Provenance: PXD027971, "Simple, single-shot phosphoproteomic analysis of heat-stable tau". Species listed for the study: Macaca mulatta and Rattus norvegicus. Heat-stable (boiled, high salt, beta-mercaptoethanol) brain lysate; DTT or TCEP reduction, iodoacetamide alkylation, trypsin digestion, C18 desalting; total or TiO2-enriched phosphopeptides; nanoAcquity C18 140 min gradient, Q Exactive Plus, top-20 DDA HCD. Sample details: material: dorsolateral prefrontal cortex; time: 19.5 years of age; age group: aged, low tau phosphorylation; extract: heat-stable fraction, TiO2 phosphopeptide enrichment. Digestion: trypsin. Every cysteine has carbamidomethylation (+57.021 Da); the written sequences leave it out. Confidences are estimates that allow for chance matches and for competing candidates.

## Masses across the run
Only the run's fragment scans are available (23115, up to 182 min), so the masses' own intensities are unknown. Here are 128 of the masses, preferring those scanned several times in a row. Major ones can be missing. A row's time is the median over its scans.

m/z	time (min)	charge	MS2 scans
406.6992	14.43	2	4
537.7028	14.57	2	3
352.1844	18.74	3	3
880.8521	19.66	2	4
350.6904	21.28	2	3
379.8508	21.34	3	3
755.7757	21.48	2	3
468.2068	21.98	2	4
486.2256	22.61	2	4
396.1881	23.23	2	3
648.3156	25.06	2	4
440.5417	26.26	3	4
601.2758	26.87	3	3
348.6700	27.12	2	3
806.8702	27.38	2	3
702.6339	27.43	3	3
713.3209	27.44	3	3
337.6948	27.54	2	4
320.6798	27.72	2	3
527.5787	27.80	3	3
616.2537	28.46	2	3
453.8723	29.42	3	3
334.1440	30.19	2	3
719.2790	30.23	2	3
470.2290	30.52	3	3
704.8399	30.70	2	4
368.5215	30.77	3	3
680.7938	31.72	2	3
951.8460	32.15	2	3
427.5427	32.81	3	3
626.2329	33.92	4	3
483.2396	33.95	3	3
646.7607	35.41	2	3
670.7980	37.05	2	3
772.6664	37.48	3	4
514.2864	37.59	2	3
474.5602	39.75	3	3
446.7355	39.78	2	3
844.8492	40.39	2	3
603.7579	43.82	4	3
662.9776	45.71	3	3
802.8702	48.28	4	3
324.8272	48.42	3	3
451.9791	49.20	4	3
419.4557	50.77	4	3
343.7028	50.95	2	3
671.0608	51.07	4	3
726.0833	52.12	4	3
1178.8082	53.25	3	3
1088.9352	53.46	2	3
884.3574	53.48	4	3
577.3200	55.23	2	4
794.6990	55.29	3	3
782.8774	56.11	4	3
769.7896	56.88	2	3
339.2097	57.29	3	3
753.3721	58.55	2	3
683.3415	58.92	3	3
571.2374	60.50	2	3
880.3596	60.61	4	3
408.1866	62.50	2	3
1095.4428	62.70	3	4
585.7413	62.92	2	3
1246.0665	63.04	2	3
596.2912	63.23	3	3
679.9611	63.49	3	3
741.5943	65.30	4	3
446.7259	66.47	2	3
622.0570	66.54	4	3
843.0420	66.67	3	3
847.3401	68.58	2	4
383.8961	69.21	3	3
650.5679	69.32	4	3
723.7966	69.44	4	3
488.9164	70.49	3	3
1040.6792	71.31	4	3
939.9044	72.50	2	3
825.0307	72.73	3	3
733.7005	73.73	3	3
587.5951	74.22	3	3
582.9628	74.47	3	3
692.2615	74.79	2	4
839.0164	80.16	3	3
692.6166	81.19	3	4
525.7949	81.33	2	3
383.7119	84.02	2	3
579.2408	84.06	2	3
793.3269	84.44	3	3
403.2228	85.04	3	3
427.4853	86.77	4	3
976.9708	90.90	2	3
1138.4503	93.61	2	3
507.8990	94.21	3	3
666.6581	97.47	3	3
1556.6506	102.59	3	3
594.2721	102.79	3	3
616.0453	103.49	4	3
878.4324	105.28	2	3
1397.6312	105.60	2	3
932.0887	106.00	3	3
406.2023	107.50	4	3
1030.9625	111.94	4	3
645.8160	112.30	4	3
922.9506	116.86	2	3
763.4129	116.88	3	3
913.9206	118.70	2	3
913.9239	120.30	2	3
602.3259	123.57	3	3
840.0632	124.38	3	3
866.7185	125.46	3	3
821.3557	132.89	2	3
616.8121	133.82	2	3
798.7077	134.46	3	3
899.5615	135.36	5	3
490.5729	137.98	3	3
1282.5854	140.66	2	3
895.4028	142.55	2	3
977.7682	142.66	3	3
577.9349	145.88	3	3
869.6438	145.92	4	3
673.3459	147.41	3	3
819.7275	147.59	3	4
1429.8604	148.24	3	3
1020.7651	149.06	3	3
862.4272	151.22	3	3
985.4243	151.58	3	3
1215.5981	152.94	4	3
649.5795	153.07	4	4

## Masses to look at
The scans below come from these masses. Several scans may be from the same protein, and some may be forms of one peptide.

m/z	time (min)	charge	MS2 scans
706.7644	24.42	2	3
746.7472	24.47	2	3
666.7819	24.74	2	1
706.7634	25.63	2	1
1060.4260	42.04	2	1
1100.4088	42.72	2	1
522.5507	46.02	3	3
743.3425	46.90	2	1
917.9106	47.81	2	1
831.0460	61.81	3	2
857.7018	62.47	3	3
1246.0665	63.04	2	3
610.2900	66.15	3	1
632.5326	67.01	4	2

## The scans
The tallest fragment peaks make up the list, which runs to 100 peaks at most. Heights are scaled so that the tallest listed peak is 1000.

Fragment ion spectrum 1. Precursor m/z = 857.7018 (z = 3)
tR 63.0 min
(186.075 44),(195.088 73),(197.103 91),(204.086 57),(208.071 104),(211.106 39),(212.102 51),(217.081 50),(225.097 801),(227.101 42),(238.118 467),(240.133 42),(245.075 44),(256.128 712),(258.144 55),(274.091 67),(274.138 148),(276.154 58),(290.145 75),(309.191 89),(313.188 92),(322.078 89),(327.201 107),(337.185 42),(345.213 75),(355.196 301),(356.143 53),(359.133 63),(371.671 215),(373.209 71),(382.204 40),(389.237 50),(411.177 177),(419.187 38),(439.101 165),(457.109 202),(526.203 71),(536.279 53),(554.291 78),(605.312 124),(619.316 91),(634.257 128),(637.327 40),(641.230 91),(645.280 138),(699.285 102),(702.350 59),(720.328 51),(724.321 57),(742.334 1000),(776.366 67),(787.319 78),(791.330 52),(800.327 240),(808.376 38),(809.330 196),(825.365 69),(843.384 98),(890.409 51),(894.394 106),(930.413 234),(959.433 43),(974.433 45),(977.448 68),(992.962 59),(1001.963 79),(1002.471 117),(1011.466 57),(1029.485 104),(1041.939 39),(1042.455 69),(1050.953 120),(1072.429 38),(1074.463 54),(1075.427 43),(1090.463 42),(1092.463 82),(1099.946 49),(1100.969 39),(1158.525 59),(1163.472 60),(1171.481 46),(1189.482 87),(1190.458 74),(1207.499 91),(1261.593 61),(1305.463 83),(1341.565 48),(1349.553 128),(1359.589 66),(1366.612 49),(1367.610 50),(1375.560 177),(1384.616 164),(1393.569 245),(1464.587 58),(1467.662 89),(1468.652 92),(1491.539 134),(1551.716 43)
Identified fragments:
* 290.145 = y2
* 419.187 = y3
* 645.280 = y5
* 742.334 = y6
* 371.671 = y6 2+
* 843.384 = y7
* 930.413 = y8
* 1029.485 = y9
* 1158.525 = y10
* 1384.616 = y12
* 1099.946 = y19 2+
* 274.138 = b3
* 373.209 = b4
* 791.330 = b8
* 724.321 = y6-H2O
* 825.365 = y7-H2O
* 1011.466 = y9-H2O
* 1366.612 = y12-H2O
* 1467.662 = y13-H3PO4
* 1050.953 = y19-H3PO4 2+
* 256.128 = b3-H2O
* 355.196 = b4-H2O
* 634.257 = b12-NH3 2+
* 345.213 = a4
* 313.188 = PSK internal
* 322.078 = PGS[Phospho] internal
* 356.143 = PEE internal
* 1367.610 = y12-H2O 13C
Plausible peptides:
#1 ATTVPGS[Phospho]PSKT[Phospho]PEEVSTPPEEDR: likely
#2 ATTVPGS[Phospho]PS[Phospho]KTPEEVSTPPEEDR: long shot
The site of the modification is ambiguous.
Protein: Ankyrin 2 (ANK2, F7H4E8)

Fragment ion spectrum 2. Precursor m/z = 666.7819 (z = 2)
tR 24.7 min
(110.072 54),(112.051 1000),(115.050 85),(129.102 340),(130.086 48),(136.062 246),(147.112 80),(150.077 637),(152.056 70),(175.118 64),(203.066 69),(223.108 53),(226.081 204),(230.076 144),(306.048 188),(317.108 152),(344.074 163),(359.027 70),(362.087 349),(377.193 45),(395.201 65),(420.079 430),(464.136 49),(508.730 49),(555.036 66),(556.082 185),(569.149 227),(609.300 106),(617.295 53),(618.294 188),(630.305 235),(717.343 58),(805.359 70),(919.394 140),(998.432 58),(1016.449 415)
Identified fragments:
* 147.112 = y1
* 630.305 = y5
* 717.343 = y6
* 919.394 = y8
* 1016.449 = y9
* 508.730 = y9 2+
* 115.050 = b2
* 230.076 = b3
* 317.108 = b4
* 129.102 = y1-H2O
* 130.086 = y1-NH3
* 998.432 = y9-H2O
Plausible peptides:
#1 GGDSPDSSPEEQK: near certain
Protein: Ankyrin 2 (ANK2, F7H4E8)

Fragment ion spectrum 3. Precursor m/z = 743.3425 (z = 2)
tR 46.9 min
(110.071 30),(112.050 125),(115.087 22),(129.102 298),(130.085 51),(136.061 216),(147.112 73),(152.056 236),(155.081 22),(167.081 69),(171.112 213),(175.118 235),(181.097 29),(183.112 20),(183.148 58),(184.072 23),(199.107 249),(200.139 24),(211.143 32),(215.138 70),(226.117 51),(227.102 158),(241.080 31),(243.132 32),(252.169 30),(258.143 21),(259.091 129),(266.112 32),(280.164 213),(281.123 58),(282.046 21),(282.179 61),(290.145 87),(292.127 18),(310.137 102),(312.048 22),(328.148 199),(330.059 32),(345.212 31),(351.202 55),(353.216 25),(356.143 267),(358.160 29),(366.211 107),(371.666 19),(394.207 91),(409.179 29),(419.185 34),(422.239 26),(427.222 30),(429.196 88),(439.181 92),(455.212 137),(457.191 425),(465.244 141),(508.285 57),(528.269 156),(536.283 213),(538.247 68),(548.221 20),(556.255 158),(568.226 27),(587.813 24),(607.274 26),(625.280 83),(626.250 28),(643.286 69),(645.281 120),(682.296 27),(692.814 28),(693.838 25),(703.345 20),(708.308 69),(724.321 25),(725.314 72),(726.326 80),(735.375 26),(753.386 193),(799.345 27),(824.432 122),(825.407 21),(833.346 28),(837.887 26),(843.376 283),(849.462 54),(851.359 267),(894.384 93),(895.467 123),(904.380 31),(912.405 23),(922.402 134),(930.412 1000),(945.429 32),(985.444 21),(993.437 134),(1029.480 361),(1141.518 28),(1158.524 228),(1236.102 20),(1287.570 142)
Identified fragments:
* 175.118 = y1
* 290.145 = y2
* 419.185 = y3
* 548.221 = y4
* 645.281 = y5
* 371.666 = y6 2+
* 843.376 = y7
* 930.412 = y8
* 1029.480 = y9
* 1158.524 = y10
* 1287.570 = y11
* 692.814 = y12 2+
* 199.107 = b2
* 328.148 = b3
* 457.191 = b4
* 556.255 = b5
* 643.286 = b6
* 724.321 = y6-H2O
* 725.314 = y6-NH3
* 912.405 = y8-H2O
* 181.097 = b2-H2O
* 310.137 = b3-H2O
* 439.181 = b4-H2O
* 538.247 = b5-H2O
* 625.280 = b6-H2O
* 726.326 = b7-H2O
* 171.112 = a2
* 429.196 = a4
* 227.102 = PE internal
* 241.080 = EE-H2O internal
* 259.091 = EE internal
* 356.143 = PEE internal
* 358.160 = EEV internal
* 455.212 = PEEV internal
* 568.226 = PPEED internal
Plausible peptides:
#1 TPEEVSTPPEEDR: near certain
Protein: Ankyrin 2 (ANK2, F7H4E8)

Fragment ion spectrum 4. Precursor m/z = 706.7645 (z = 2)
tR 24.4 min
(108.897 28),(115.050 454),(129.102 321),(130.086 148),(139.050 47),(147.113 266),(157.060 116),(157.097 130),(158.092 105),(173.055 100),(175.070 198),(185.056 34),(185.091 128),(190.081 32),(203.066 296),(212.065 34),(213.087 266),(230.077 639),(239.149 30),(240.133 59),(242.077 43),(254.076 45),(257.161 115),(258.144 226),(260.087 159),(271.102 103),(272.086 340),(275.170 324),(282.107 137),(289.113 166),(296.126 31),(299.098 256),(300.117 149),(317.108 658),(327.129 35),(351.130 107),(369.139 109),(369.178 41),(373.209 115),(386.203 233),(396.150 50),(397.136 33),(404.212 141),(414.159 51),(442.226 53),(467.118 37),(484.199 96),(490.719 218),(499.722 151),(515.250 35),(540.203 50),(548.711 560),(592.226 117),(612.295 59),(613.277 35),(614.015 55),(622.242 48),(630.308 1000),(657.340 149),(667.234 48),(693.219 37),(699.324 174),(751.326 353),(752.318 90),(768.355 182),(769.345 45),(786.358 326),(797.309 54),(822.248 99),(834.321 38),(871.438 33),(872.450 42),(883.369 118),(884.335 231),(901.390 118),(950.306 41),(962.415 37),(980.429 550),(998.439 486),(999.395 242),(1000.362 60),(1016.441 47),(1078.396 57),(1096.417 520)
Against scan 2, the neutral mass is about 79.97 Da heavier. Shared peaks include scan 2's b2, b3, b4, y1 and y5. Shifted by that mass, divided by the ion's charge: scan 2's y6 to 797.309, y9 to 1096.417, y9 2+ to 548.711.
Identified fragments:
* 147.113 = y1
* 275.170 = y2
* 404.212 = y3
* 630.308 = y5
* 797.309 = y6
* 884.335 = y7
* 1096.417 = y9
* 548.711 = y9 2+
* 592.226 = y10 2+
* 115.050 = b2
* 230.077 = b3
* 317.108 = b4
* 414.159 = b5
* 129.102 = y1-H2O
* 130.086 = y1-NH3
* 257.161 = y2-H2O
* 258.144 = y2-NH3
* 386.203 = y3-H2O
* 515.250 = y4-H2O
* 612.295 = y5-H2O
* 613.277 = y5-NH3
* 699.324 = y6-H3PO4
* 786.358 = y7-H3PO4
* 901.390 = y8-H3PO4
* 998.439 = y9-H3PO4
* 1078.396 = y9-H2O
* 499.722 = y9-H3PO4 2+
* 540.203 = y9-NH3 2+
* 212.065 = b3-H2O
* 299.098 = b4-H2O
* 396.150 = b5-H2O
* 289.113 = a4
* 157.097 = SP-CO internal
* 173.055 = GD internal
* 175.070 = DS-CO internal
* 185.056 = DS-H2O internal
* 185.091 = SP internal
* 203.066 = DS internal
* 213.087 = PD internal
* 242.077 = GDS-H2O internal
* 260.087 = GDS internal
* 282.107 = DSP-H2O internal
* 300.117 = DSP internal
* 467.118 = PDSS[Phospho] internal
* 484.199 = PEEQ internal
Plausible peptides:
#1 GGDSPDSS[Phospho]PEEQK: near certain
Protein: Ankyrin 2 (ANK2, F7H4E8)

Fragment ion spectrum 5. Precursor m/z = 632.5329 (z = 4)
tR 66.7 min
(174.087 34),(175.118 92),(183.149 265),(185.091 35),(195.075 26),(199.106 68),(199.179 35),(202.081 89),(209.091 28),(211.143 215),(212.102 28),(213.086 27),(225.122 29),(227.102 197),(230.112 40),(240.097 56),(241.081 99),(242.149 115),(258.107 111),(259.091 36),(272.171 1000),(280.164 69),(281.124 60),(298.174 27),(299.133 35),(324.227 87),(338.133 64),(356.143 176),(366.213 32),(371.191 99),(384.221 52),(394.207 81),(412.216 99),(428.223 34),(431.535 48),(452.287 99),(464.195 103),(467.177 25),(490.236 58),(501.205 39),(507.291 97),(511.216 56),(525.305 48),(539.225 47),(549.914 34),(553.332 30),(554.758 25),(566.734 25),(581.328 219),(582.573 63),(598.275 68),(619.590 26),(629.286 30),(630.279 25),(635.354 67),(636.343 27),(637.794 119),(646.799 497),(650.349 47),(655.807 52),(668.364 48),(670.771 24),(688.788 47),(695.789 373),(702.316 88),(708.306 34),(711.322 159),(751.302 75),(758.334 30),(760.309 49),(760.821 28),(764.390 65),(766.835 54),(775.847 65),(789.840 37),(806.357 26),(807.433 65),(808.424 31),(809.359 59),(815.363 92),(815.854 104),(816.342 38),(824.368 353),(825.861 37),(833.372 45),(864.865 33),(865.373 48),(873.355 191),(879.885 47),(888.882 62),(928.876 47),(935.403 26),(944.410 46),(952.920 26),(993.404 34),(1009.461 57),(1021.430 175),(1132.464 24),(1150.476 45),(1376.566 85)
Identified fragments:
* 175.118 = y1
* 272.171 = y2
* 539.225 = y8 2+
* 695.789 = y11 2+
* 464.195 = y11 3+
* 760.309 = y12 2+
* 873.355 = y14 2+
* 582.573 = y14 3+
* 202.081 = b3
* 299.133 = b4
* 412.216 = b5
* 525.305 = b6
* 428.223 = y4-H3PO4
* 490.236 = y8-H3PO4 2+
* 554.758 = y9-H3PO4 2+
* 598.275 = y10-H3PO4 2+
* 646.799 = y11-H3PO4 2+
* 711.322 = y12-H3PO4 2+
* 751.302 = y12-H2O 2+
* 775.847 = y13-H3PO4 2+
* 824.368 = y14-H3PO4 2+
* 888.882 = y15-H3PO4 2+
* 928.876 = y15-H2O 2+
* 952.920 = y16-H3PO4 2+
* 1009.461 = y17-H3PO4 2+
* 281.124 = b4-H2O
* 394.207 = b5-H2O
* 507.291 = b6-H2O
* 635.354 = b7-H2O
* 764.390 = b8-H2O
* 174.087 = a3
* 384.221 = a5
* 183.149 = PI-CO internal
* 185.091 = SP internal
* 199.106 = EP-CO internal
* 209.091 = EP-H2O internal
* 211.143 = PI internal
* 227.102 = EP internal
* 230.112 = QE-CO internal
* 240.097 = QE-H2O internal
* 241.081 = EE-H2O internal
* 242.149 = IQ internal
* 258.107 = QE internal
* 259.091 = EE internal
* 280.164 = SPI-H2O internal
* 298.174 = SPI internal
* 324.227 = PII internal
* 338.133 = EPE-H2O internal
* 356.143 = EPE internal
* 371.191 = IQE internal
* 452.287 = PIIQ internal
* 581.328 = PIIQE internal
Plausible peptides:
#1 GGSPIIQEPEEPSEHREESS[Phospho]PR: very likely
#2 GGSPIIQEPEEPSEHREES[Phospho]SPR: long shot
The site of the modification is ambiguous.
Protein: Ankyrin 2 (ANK2, F7H4E8)

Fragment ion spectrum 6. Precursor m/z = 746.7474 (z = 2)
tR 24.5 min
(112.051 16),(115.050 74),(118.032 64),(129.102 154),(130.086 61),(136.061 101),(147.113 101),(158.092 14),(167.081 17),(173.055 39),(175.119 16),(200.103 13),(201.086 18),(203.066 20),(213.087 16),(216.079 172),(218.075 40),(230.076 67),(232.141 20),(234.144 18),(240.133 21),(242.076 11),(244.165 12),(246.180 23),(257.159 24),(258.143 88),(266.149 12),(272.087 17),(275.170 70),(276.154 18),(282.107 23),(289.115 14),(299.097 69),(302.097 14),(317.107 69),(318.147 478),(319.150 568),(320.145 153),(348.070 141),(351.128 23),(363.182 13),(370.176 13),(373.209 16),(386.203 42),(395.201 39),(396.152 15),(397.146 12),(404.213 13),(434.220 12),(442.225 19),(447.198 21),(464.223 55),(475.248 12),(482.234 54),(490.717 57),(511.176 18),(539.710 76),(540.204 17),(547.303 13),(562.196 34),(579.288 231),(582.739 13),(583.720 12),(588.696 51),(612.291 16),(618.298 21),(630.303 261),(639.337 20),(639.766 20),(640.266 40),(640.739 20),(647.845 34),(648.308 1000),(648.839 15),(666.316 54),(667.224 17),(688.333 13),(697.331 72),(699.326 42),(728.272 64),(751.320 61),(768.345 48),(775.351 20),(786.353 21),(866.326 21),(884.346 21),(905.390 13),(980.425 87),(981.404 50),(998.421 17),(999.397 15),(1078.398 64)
Against scan 4, the neutral mass is about 79.97 Da heavier. Shared peaks include that scan's b2, b3, b4, y1, y2, y3 and y5. Moved by the same mass, divided by the ion's charge: scan 4's y9 2+ to 588.696.
Identified fragments:
* 147.113 = y1
* 275.170 = y2
* 404.213 = y3
* 630.303 = y5
* 588.696 = y9 2+
* 115.050 = b2
* 230.076 = b3
* 317.107 = b4
* 129.102 = y1-H2O
* 130.086 = y1-NH3
* 257.159 = y2-H2O
* 258.143 = y2-NH3
* 386.203 = y3-H2O
* 612.291 = y5-H2O
* 699.326 = y6-H3PO4
* 866.326 = y7-H3PO4
* 1078.398 = y9-H3PO4
* 539.710 = y9-H3PO4 2+
* 640.739 = y11-H3PO4 2+
* 299.097 = b4-H2O
* 396.152 = b5-H2O
* 511.176 = b6-H2O
* 289.115 = a4
Plausible peptides:
#1 GGDSPDS[Phospho]S[Phospho]PEEQK: very likely
#2 GGDS[Phospho]PDSS[Phospho]PEEQK: long shot
The site of the modification is ambiguous.
Protein: Ankyrin 2 (ANK2, F7H4E8)

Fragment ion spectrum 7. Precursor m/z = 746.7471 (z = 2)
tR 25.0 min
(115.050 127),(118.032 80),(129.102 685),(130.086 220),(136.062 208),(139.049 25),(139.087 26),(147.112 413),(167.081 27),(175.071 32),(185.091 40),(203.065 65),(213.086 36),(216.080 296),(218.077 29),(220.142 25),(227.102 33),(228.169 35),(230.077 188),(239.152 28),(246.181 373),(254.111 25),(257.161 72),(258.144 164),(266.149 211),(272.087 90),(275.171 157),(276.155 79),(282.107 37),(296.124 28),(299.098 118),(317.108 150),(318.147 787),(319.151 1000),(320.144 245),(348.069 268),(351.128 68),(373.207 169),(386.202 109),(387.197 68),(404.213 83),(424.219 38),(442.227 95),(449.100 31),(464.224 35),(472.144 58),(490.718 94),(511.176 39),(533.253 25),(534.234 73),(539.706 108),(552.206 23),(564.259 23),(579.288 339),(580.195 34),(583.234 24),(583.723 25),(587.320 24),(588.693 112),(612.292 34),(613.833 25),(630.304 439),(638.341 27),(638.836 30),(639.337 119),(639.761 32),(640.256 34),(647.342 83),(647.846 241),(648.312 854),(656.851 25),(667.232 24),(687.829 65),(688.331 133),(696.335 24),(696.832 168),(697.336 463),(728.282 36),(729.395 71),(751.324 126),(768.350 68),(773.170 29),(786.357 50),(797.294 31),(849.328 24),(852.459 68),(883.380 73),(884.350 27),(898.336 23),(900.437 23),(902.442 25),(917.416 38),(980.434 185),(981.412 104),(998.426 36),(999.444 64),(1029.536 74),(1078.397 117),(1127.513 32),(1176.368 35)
Same precursor as scan 6. Recurring here: scan 6's b2, b3, b4, y1, y2, y3, y5 and y9 2+.
Identified fragments:
* 147.112 = y1
* 275.171 = y2
* 404.213 = y3
* 533.253 = y4
* 630.304 = y5
* 797.294 = y6
* 1176.368 = y9
* 588.693 = y9 2+
* 115.050 = b2
* 230.077 = b3
* 317.108 = b4
* 129.102 = y1-H2O
* 130.086 = y1-NH3
* 257.161 = y2-H2O
* 258.144 = y2-NH3
* 386.202 = y3-H2O
* 612.292 = y5-H2O
* 1078.397 = y9-H3PO4
* 539.706 = y9-H3PO4 2+
* 299.098 = b4-H2O
* 511.176 = b6-H2O
Plausible peptides:
#1 GGDSPDS[Phospho]S[Phospho]PEEQK: likely
#2 GGDS[Phospho]PDSS[Phospho]PEEQK: long shot
The site of the modification is ambiguous.
Protein: Ankyrin 2 (ANK2, F7H4E8)

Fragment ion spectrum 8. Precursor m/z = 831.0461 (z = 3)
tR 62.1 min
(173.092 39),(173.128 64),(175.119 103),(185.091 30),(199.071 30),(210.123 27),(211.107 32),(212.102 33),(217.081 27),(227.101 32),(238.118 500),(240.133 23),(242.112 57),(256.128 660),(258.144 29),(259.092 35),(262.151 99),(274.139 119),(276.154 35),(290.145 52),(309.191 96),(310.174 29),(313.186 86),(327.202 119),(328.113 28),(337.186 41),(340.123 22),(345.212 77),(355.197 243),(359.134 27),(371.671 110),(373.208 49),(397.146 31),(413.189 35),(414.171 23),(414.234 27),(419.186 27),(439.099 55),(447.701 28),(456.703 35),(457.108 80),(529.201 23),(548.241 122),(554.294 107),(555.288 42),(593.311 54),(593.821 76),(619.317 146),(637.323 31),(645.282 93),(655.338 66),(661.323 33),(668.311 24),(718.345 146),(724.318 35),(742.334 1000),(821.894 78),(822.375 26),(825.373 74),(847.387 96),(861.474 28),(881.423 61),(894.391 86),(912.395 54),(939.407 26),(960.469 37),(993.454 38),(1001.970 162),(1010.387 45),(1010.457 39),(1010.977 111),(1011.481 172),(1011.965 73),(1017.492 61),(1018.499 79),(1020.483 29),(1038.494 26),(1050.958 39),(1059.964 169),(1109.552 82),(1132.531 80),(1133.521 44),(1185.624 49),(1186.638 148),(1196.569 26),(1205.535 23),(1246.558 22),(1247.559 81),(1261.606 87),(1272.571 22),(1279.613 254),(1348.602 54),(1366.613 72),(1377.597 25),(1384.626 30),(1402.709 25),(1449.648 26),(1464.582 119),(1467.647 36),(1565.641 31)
Compared with scan 3, this peptide measures about 1005.45 Da heavier. Shared peaks include that scan's y1, y2, y3, y5 and y6 2+.
Identified fragments:
* 175.119 = y1
* 290.145 = y2
* 419.186 = y3
* 645.282 = y5
* 742.334 = y6
* 371.671 = y6 2+
* 1010.387 = y8
* 1464.582 = y12
* 1565.641 = y13
* 939.407 = y16 2+
* 1059.964 = y19 2+
* 173.092 = b2
* 274.139 = b3
* 373.208 = b4
* 724.318 = y6-H2O
* 413.189 = y7-H3PO4 2+
* 912.395 = y8-H3PO4
* 456.703 = y8-H3PO4 2+
* 1011.481 = y9-H3PO4
* 1366.613 = y12-H3PO4
* 1467.647 = y13-H3PO4
* 1010.977 = y19-H3PO4 2+
* 1050.958 = y19-H2O 2+
* 256.128 = b3-H2O
* 355.197 = b4-H2O
* 345.212 = a4
* 825.373 = p-NH3 3+
* 185.091 = SP internal
* 227.101 = PE internal
* 242.112 = PGS internal
* 259.092 = EE internal
* 309.191 = KTP-H2O internal
* 313.186 = PSK internal
* 327.202 = KTP internal
* 414.234 = PSKT internal
* 554.294 = PGSPSK internal
Plausible peptides:
#1 ATTVPGSPSKTPEEVST[Phospho]PPEEDR: very likely
Protein: Ankyrin 2 (ANK2, F7H4E8)

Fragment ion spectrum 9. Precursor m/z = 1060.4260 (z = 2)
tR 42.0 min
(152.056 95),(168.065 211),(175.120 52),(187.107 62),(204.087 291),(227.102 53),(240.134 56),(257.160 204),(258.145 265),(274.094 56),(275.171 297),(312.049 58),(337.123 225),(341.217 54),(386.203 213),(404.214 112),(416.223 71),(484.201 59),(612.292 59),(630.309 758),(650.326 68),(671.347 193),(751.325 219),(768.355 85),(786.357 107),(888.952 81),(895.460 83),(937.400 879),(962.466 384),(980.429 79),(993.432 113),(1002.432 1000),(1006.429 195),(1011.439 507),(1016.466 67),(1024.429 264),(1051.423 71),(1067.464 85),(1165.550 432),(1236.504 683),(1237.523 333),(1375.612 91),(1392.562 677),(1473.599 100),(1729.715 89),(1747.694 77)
Against scan 6, the neutral mass is about 627.36 Da heavier. Shared peaks include scan 6's y2, y3 and y5.
Identified fragments:
* 275.171 = y2
* 404.214 = y3
* 630.309 = y5
* 187.107 = b2
* 937.400 = b9
* 1024.429 = b10
* 1236.504 = b12
* 257.160 = y2-H2O
* 258.145 = y2-NH3
* 386.203 = y3-H2O
* 612.292 = y5-H2O
* 786.357 = y7-H3PO4
* 1006.429 = b10-H2O
* 1392.562 = b14-H3PO4
* 1747.694 = b17-H3PO4
* 1011.439 = p-H3PO4 2+
* 1051.423 = p-H2O 2+
* 227.102 = PE internal
* 484.201 = PEEQ internal
Plausible peptides:
#1 SVYSDRGGDSPDSS[Phospho]PEEQK: very likely
Protein: Ankyrin 2 (ANK2, F7H4E8)

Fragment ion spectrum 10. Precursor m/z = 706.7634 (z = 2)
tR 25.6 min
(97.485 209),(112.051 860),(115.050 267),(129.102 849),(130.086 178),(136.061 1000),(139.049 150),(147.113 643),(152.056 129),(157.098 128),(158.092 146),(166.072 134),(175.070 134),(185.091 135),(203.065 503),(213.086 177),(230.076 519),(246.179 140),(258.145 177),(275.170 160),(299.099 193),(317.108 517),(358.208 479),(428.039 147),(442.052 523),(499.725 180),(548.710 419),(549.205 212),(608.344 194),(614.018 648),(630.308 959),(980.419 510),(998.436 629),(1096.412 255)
The same precursor as scan 4. Shared peaks include that scan's b2, b3, b4, y1, y2, y5, y9 and y9 2+.
Identified fragments:
* 147.113 = y1
* 275.170 = y2
* 630.308 = y5
* 1096.412 = y9
* 548.710 = y9 2+
* 115.050 = b2
* 230.076 = b3
* 317.108 = b4
* 129.102 = y1-H2O
* 130.086 = y1-NH3
* 258.145 = y2-NH3
* 998.436 = y9-H3PO4
* 499.725 = y9-H3PO4 2+
* 299.099 = b4-H2O
* 157.098 = SP-CO internal
* 175.070 = DS-CO internal
* 185.091 = SP internal
* 203.065 = DS internal
* 213.086 = PD internal
Plausible peptides:
#1 GGDSPDSS[Phospho]PEEQK: likely
#2 GGDSPDS[Phospho]SPEEQK: long shot
The site of the modification is ambiguous.
Protein: Ankyrin 2 (ANK2, F7H4E8)

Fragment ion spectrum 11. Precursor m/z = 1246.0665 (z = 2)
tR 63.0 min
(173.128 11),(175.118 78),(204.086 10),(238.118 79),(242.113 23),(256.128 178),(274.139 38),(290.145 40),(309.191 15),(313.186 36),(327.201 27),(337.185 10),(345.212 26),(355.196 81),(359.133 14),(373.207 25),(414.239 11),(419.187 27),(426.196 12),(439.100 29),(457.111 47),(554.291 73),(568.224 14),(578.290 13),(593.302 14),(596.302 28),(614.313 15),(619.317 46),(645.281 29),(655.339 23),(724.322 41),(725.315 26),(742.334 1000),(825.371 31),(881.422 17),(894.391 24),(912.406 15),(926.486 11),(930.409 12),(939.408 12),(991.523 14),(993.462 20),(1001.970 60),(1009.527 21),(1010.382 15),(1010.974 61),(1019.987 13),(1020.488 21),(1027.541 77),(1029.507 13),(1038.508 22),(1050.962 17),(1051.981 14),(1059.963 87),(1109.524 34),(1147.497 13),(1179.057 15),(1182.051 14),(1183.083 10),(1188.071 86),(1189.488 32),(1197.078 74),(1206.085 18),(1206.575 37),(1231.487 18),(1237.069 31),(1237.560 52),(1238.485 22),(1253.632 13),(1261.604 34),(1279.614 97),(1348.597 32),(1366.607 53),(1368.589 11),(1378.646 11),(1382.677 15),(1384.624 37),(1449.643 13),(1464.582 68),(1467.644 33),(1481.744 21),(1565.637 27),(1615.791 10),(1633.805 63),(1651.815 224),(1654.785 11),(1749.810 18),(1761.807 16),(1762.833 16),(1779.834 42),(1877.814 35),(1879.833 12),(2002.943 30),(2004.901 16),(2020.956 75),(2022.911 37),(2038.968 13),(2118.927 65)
The same neutral mass as scan 8, in a different charge state. Shared peaks include scan 8's y3, y5, y6, y8, y12, y13, y16 2+ and y19 2+.
Identified fragments:
* 175.118 = y1
* 290.145 = y2
* 419.187 = y3
* 645.281 = y5
* 742.334 = y6
* 1010.382 = y8
* 1238.485 = y10
* 1464.582 = y12
* 1565.637 = y13
* 1877.814 = y16
* 939.408 = y16 2+
* 2118.927 = y19
* 1059.963 = y19 2+
* 274.139 = b3
* 373.207 = b4
* 614.313 = b7
* 926.486 = b10
* 1027.541 = b11
* 1253.632 = b13
* 1382.677 = b14
* 1481.744 = b15
* 724.322 = y6-H2O
* 725.315 = y6-NH3
* 825.371 = y7-H3PO4
* 912.406 = y8-H3PO4
* 1366.607 = y12-H3PO4
* 1467.644 = y13-H3PO4
* 1779.834 = y16-H3PO4
* 930.409 = y16-H2O 2+
* 2020.956 = y19-H3PO4
* 1010.974 = y19-H3PO4 2+
* 1050.962 = y19-H2O 2+
* 256.128 = b3-H2O
* 355.196 = b4-H2O
* 596.302 = b7-H2O
* 1009.527 = b11-H2O
* 554.291 = b12-NH3 2+
* 1651.815 = b17-H3PO4
* 345.212 = a4
* 1197.078 = p-H3PO4 2+
* 1237.560 = p-NH3 2+
* 242.113 = PGS internal
* 309.191 = KTP-H2O internal
* 313.186 = PSK internal
* 327.201 = KTP internal
* 426.196 = PGSPS internal
* 568.224 = PPEED internal
Plausible peptides:
#1 ATTVPGSPSKTPEEVST[Phospho]PPEEDR: very likely
Protein: Ankyrin 2 (ANK2, F7H4E8)

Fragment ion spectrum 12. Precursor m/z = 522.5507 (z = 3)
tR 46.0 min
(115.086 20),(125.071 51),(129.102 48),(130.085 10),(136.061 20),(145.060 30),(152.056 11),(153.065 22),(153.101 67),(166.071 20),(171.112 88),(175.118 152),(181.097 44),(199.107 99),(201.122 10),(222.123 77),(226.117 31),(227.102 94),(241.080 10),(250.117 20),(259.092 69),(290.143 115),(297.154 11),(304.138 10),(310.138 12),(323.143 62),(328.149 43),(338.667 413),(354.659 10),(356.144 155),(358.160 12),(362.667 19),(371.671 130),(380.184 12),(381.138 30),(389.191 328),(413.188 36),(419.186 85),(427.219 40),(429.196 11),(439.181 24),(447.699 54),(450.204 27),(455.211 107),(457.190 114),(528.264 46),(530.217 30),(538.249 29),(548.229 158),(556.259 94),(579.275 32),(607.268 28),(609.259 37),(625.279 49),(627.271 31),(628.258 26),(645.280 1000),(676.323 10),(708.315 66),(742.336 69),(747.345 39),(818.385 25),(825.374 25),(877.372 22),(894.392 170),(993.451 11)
Compared with scan 3, this peptide measures about 79.96 Da heavier. Shared peaks include scan 3's b4, b5, y1, y2, y3, y4, y5 and y6 2+.
Identified fragments:
* 175.118 = y1
* 290.143 = y2
* 419.186 = y3
* 548.229 = y4
* 645.280 = y5
* 323.143 = y5 2+
* 742.336 = y6
* 371.671 = y6 2+
* 199.107 = b2
* 328.149 = b3
* 457.190 = b4
* 556.259 = b5
* 530.217 = y4-H2O
* 627.271 = y5-H2O
* 628.258 = y5-NH3
* 362.667 = y6-H2O 2+
* 825.374 = y7-H3PO4
* 413.188 = y7-H3PO4 2+
* 181.097 = b2-H2O
* 310.138 = b3-H2O
* 439.181 = b4-H2O
* 538.249 = b5-H2O
* 625.279 = b6-H2O
* 171.112 = a2
* 429.196 = a4
* 528.264 = a5
* 227.102 = PE internal
* 241.080 = EE-H2O internal
* 259.092 = EE internal
* 356.144 = PEE internal
* 358.160 = EEV internal
* 455.211 = PEEV internal
Plausible peptides:
#1 TPEEVST[Phospho]PPEEDR: very likely
#2 TPEEVS[Phospho]TPPEEDR: long shot
The site of the modification is ambiguous.
Protein: Ankyrin 2 (ANK2, F7H4E8)

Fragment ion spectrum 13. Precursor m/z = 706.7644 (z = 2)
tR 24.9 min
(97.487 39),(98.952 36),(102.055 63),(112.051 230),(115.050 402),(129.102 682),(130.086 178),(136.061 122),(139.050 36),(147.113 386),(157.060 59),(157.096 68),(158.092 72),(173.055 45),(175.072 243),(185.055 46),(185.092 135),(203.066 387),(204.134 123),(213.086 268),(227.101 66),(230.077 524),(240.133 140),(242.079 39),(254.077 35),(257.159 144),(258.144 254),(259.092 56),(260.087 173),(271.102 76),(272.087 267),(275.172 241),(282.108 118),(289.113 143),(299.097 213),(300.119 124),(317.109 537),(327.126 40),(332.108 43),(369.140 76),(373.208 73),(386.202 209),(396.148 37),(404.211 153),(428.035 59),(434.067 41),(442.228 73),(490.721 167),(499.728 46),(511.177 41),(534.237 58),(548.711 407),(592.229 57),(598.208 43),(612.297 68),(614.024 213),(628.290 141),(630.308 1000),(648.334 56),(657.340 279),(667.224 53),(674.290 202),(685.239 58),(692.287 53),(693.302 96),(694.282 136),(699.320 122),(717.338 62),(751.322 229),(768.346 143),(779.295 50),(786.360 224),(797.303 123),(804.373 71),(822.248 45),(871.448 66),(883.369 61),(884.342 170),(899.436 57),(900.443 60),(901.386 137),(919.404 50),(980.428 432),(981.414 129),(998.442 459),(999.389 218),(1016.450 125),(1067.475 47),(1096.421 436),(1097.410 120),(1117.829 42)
The same precursor as scan 4. Shared peaks include scan 4's y2, y3, y5, y6, y7, y9, y9 2+ and y10 2+.
Identified fragments:
* 147.113 = y1
* 275.172 = y2
* 404.211 = y3
* 630.308 = y5
* 797.303 = y6
* 884.342 = y7
* 1096.421 = y9
* 548.711 = y9 2+
* 592.229 = y10 2+
* 115.050 = b2
* 230.077 = b3
* 317.109 = b4
* 129.102 = y1-H2O
* 130.086 = y1-NH3
* 257.159 = y2-H2O
* 258.144 = y2-NH3
* 386.202 = y3-H2O
* 612.297 = y5-H2O
* 779.295 = y6-H2O
* 786.360 = y7-H3PO4
* 901.386 = y8-H3PO4
* 998.442 = y9-H3PO4
* 499.728 = y9-H3PO4 2+
* 299.097 = b4-H2O
* 396.148 = b5-H2O
* 511.177 = b6-H2O
* 598.208 = b7-H2O
* 685.239 = b8-H3PO4
* 289.113 = a4
* 157.096 = SP-CO internal
* 173.055 = GD internal
* 175.072 = DS-CO internal
* 185.055 = DS-H2O internal
* 185.092 = SP internal
* 203.066 = DS internal
* 213.086 = PD internal
* 227.101 = PE internal
* 242.079 = GDS-H2O internal
* 259.092 = EE internal
* 260.087 = GDS internal
* 282.108 = DSP-H2O internal
* 300.119 = DSP internal
* 102.055 = imm(E)
Plausible peptides:
#1 GGDSPDSS[Phospho]PEEQK: very likely
#2 GGDSPDS[Phospho]SPEEQK: long shot
The site of the modification is ambiguous.
Protein: Ankyrin 2 (ANK2, F7H4E8)

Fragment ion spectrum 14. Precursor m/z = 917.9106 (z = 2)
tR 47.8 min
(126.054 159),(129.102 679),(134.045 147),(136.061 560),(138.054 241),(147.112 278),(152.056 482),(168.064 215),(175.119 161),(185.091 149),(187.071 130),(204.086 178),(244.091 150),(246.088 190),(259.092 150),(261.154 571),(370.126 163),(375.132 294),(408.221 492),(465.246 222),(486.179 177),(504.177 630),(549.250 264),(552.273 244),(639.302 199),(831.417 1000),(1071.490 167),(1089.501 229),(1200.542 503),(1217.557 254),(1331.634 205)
Identified fragments:
* 147.112 = y1
* 549.250 = y5
* 831.417 = y8
* 1089.501 = y10
* 1217.557 = y11
* 246.088 = b2
* 375.132 = b3
* 504.177 = b4
* 129.102 = y1-H2O
* 1071.490 = y10-H2O
* 1200.542 = y11-NH3
* 187.071 = EG internal
* 244.091 = NE internal
* 259.092 = EE internal
Plausible peptides:
#1 MNEEIQEEPGKSEGEK as its M+1 isotope: near certain
Protein: Ankyrin 2 (ANK2, F7H4E8)

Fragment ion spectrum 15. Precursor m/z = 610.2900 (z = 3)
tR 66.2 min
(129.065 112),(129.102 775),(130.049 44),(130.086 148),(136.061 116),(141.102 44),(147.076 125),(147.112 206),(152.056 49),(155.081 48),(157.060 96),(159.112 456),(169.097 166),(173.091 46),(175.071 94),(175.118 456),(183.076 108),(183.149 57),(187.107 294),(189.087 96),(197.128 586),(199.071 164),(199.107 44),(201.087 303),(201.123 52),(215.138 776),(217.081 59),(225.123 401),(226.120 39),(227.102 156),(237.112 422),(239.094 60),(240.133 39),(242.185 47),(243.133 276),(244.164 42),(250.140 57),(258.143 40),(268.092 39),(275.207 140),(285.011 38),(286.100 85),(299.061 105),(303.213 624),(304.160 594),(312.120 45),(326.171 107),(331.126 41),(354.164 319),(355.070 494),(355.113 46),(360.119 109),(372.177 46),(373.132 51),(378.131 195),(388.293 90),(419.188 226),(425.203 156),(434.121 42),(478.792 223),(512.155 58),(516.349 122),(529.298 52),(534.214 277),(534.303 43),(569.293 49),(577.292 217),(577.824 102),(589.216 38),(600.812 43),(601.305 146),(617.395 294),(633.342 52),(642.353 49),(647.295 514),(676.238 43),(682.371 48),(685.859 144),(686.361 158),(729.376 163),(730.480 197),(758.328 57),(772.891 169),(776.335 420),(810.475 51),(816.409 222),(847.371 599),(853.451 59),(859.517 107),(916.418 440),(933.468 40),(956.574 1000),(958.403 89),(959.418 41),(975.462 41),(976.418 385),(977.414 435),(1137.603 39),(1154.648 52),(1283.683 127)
Identified fragments:
* 147.112 = y1
* 275.207 = y2
* 388.293 = y3
* 516.349 = y4
* 617.395 = y5
* 730.480 = y6
* 859.517 = y7
* 956.574 = y8
* 478.792 = y8 2+
* 187.107 = b2
* 129.102 = y1-H2O
* 130.086 = y1-NH3
* 534.303 = y9-H2O 2+
* 1154.648 = y10-H3PO4
* 577.824 = y10-H3PO4 2+
* 1283.683 = y11-H3PO4
* 685.859 = y12-H3PO4 2+
* 729.376 = y13-H3PO4 2+
* 772.891 = y14-H3PO4 2+
* 816.409 = y15-H3PO4 2+
* 169.097 = b2-H2O
* 159.112 = a2
* 569.293 = PELTQ internal
* 682.371 = PELTQL internal
* 686.361 = y12-H3PO4 2+ 13C
Plausible peptides:
#1 VSSSSES[Phospho]EPELTQLKK: very likely
Protein: Ankyrin 2 (ANK2, F7H4E8)
Likely also present: ELEAELDDER, charge 2, m/z 609.78; its peaks: y1 175.118, b2 243.133, y2 304.160, b3 372.177, y3 419.188, y4 534.214, y5 647.295, y6 776.335, y7 847.371, y8 976.418

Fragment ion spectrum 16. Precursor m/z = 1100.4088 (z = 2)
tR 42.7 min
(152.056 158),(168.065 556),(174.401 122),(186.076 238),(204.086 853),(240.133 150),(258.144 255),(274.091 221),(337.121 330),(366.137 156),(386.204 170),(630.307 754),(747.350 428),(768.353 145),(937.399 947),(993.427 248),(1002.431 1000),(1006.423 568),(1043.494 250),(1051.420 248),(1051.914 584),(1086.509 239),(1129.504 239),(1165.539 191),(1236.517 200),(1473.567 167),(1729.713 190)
Identified fragments:
* 630.307 = y5
* 937.399 = b9
* 1236.517 = b12
* 258.144 = y2-NH3
* 386.204 = y3-H2O
* 747.350 = b7-H2O
* 1006.423 = b10-H2O
* 1051.420 = p-H3PO4 2+
* 1051.914 = p-H3PO4 2+ 13C
Plausible peptides:
#1 SVYSDRGGDSPDS[Phospho]S[Phospho]PEEQK: long shot
#2 SVYSDRGGDS[Phospho]PDSS[Phospho]PEEQK: long shot
#3 SVYSDRGGDS[Phospho]PDS[Phospho]SPEEQK: long shot
The site of the modification is ambiguous.
Protein: Ankyrin 2 (ANK2, F7H4E8), if the peptide is right

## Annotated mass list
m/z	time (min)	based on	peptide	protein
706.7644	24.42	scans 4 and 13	GGDSPDSS[Phospho]PEEQK	ANK2
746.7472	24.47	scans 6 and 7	GGDSPDS[Phospho]S[Phospho]PEEQK (site uncertain)	ANK2
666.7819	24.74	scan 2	GGDSPDSSPEEQK	ANK2
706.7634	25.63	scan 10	GGDSPDSS[Phospho]PEEQK (site uncertain)	ANK2
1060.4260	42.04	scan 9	SVYSDRGGDSPDSS[Phospho]PEEQK	ANK2
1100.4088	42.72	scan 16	SVYSDRGGDSPDS[Phospho]S[Phospho]PEEQK (only a guess)	ANK2, if the peptide is right
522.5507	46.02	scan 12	TPEEVST[Phospho]PPEEDR (site uncertain)	ANK2
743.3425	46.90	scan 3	TPEEVSTPPEEDR	ANK2
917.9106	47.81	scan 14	MNEEIQEEPGKSEGEK as its M+1 isotope	ANK2
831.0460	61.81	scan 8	ATTVPGSPSKTPEEVST[Phospho]PPEEDR	ANK2
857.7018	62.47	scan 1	ATTVPGS[Phospho]PSKT[Phospho]PEEVSTPPEEDR (site uncertain)	ANK2
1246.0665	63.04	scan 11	ATTVPGSPSKTPEEVST[Phospho]PPEEDR	ANK2
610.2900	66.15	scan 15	VSSSSES[Phospho]EPELTQLKK	ANK2
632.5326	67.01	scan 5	GGSPIIQEPEEPSEHREESS[Phospho]PR (site uncertain)	ANK2

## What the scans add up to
- Scans 1, 2, 3, 4, 5, 6, 7, 8, 9, 10, 11, 12, 13, 14 and 15: 7 peptides of Ankyrin 2 (ANK2, F7H4E8). These scans cover residues 2656-2671, 2718-2733, 3260-3278, 3783-3805 and 3817-3838 of its 4045 residues. Scan 16 may belong here too.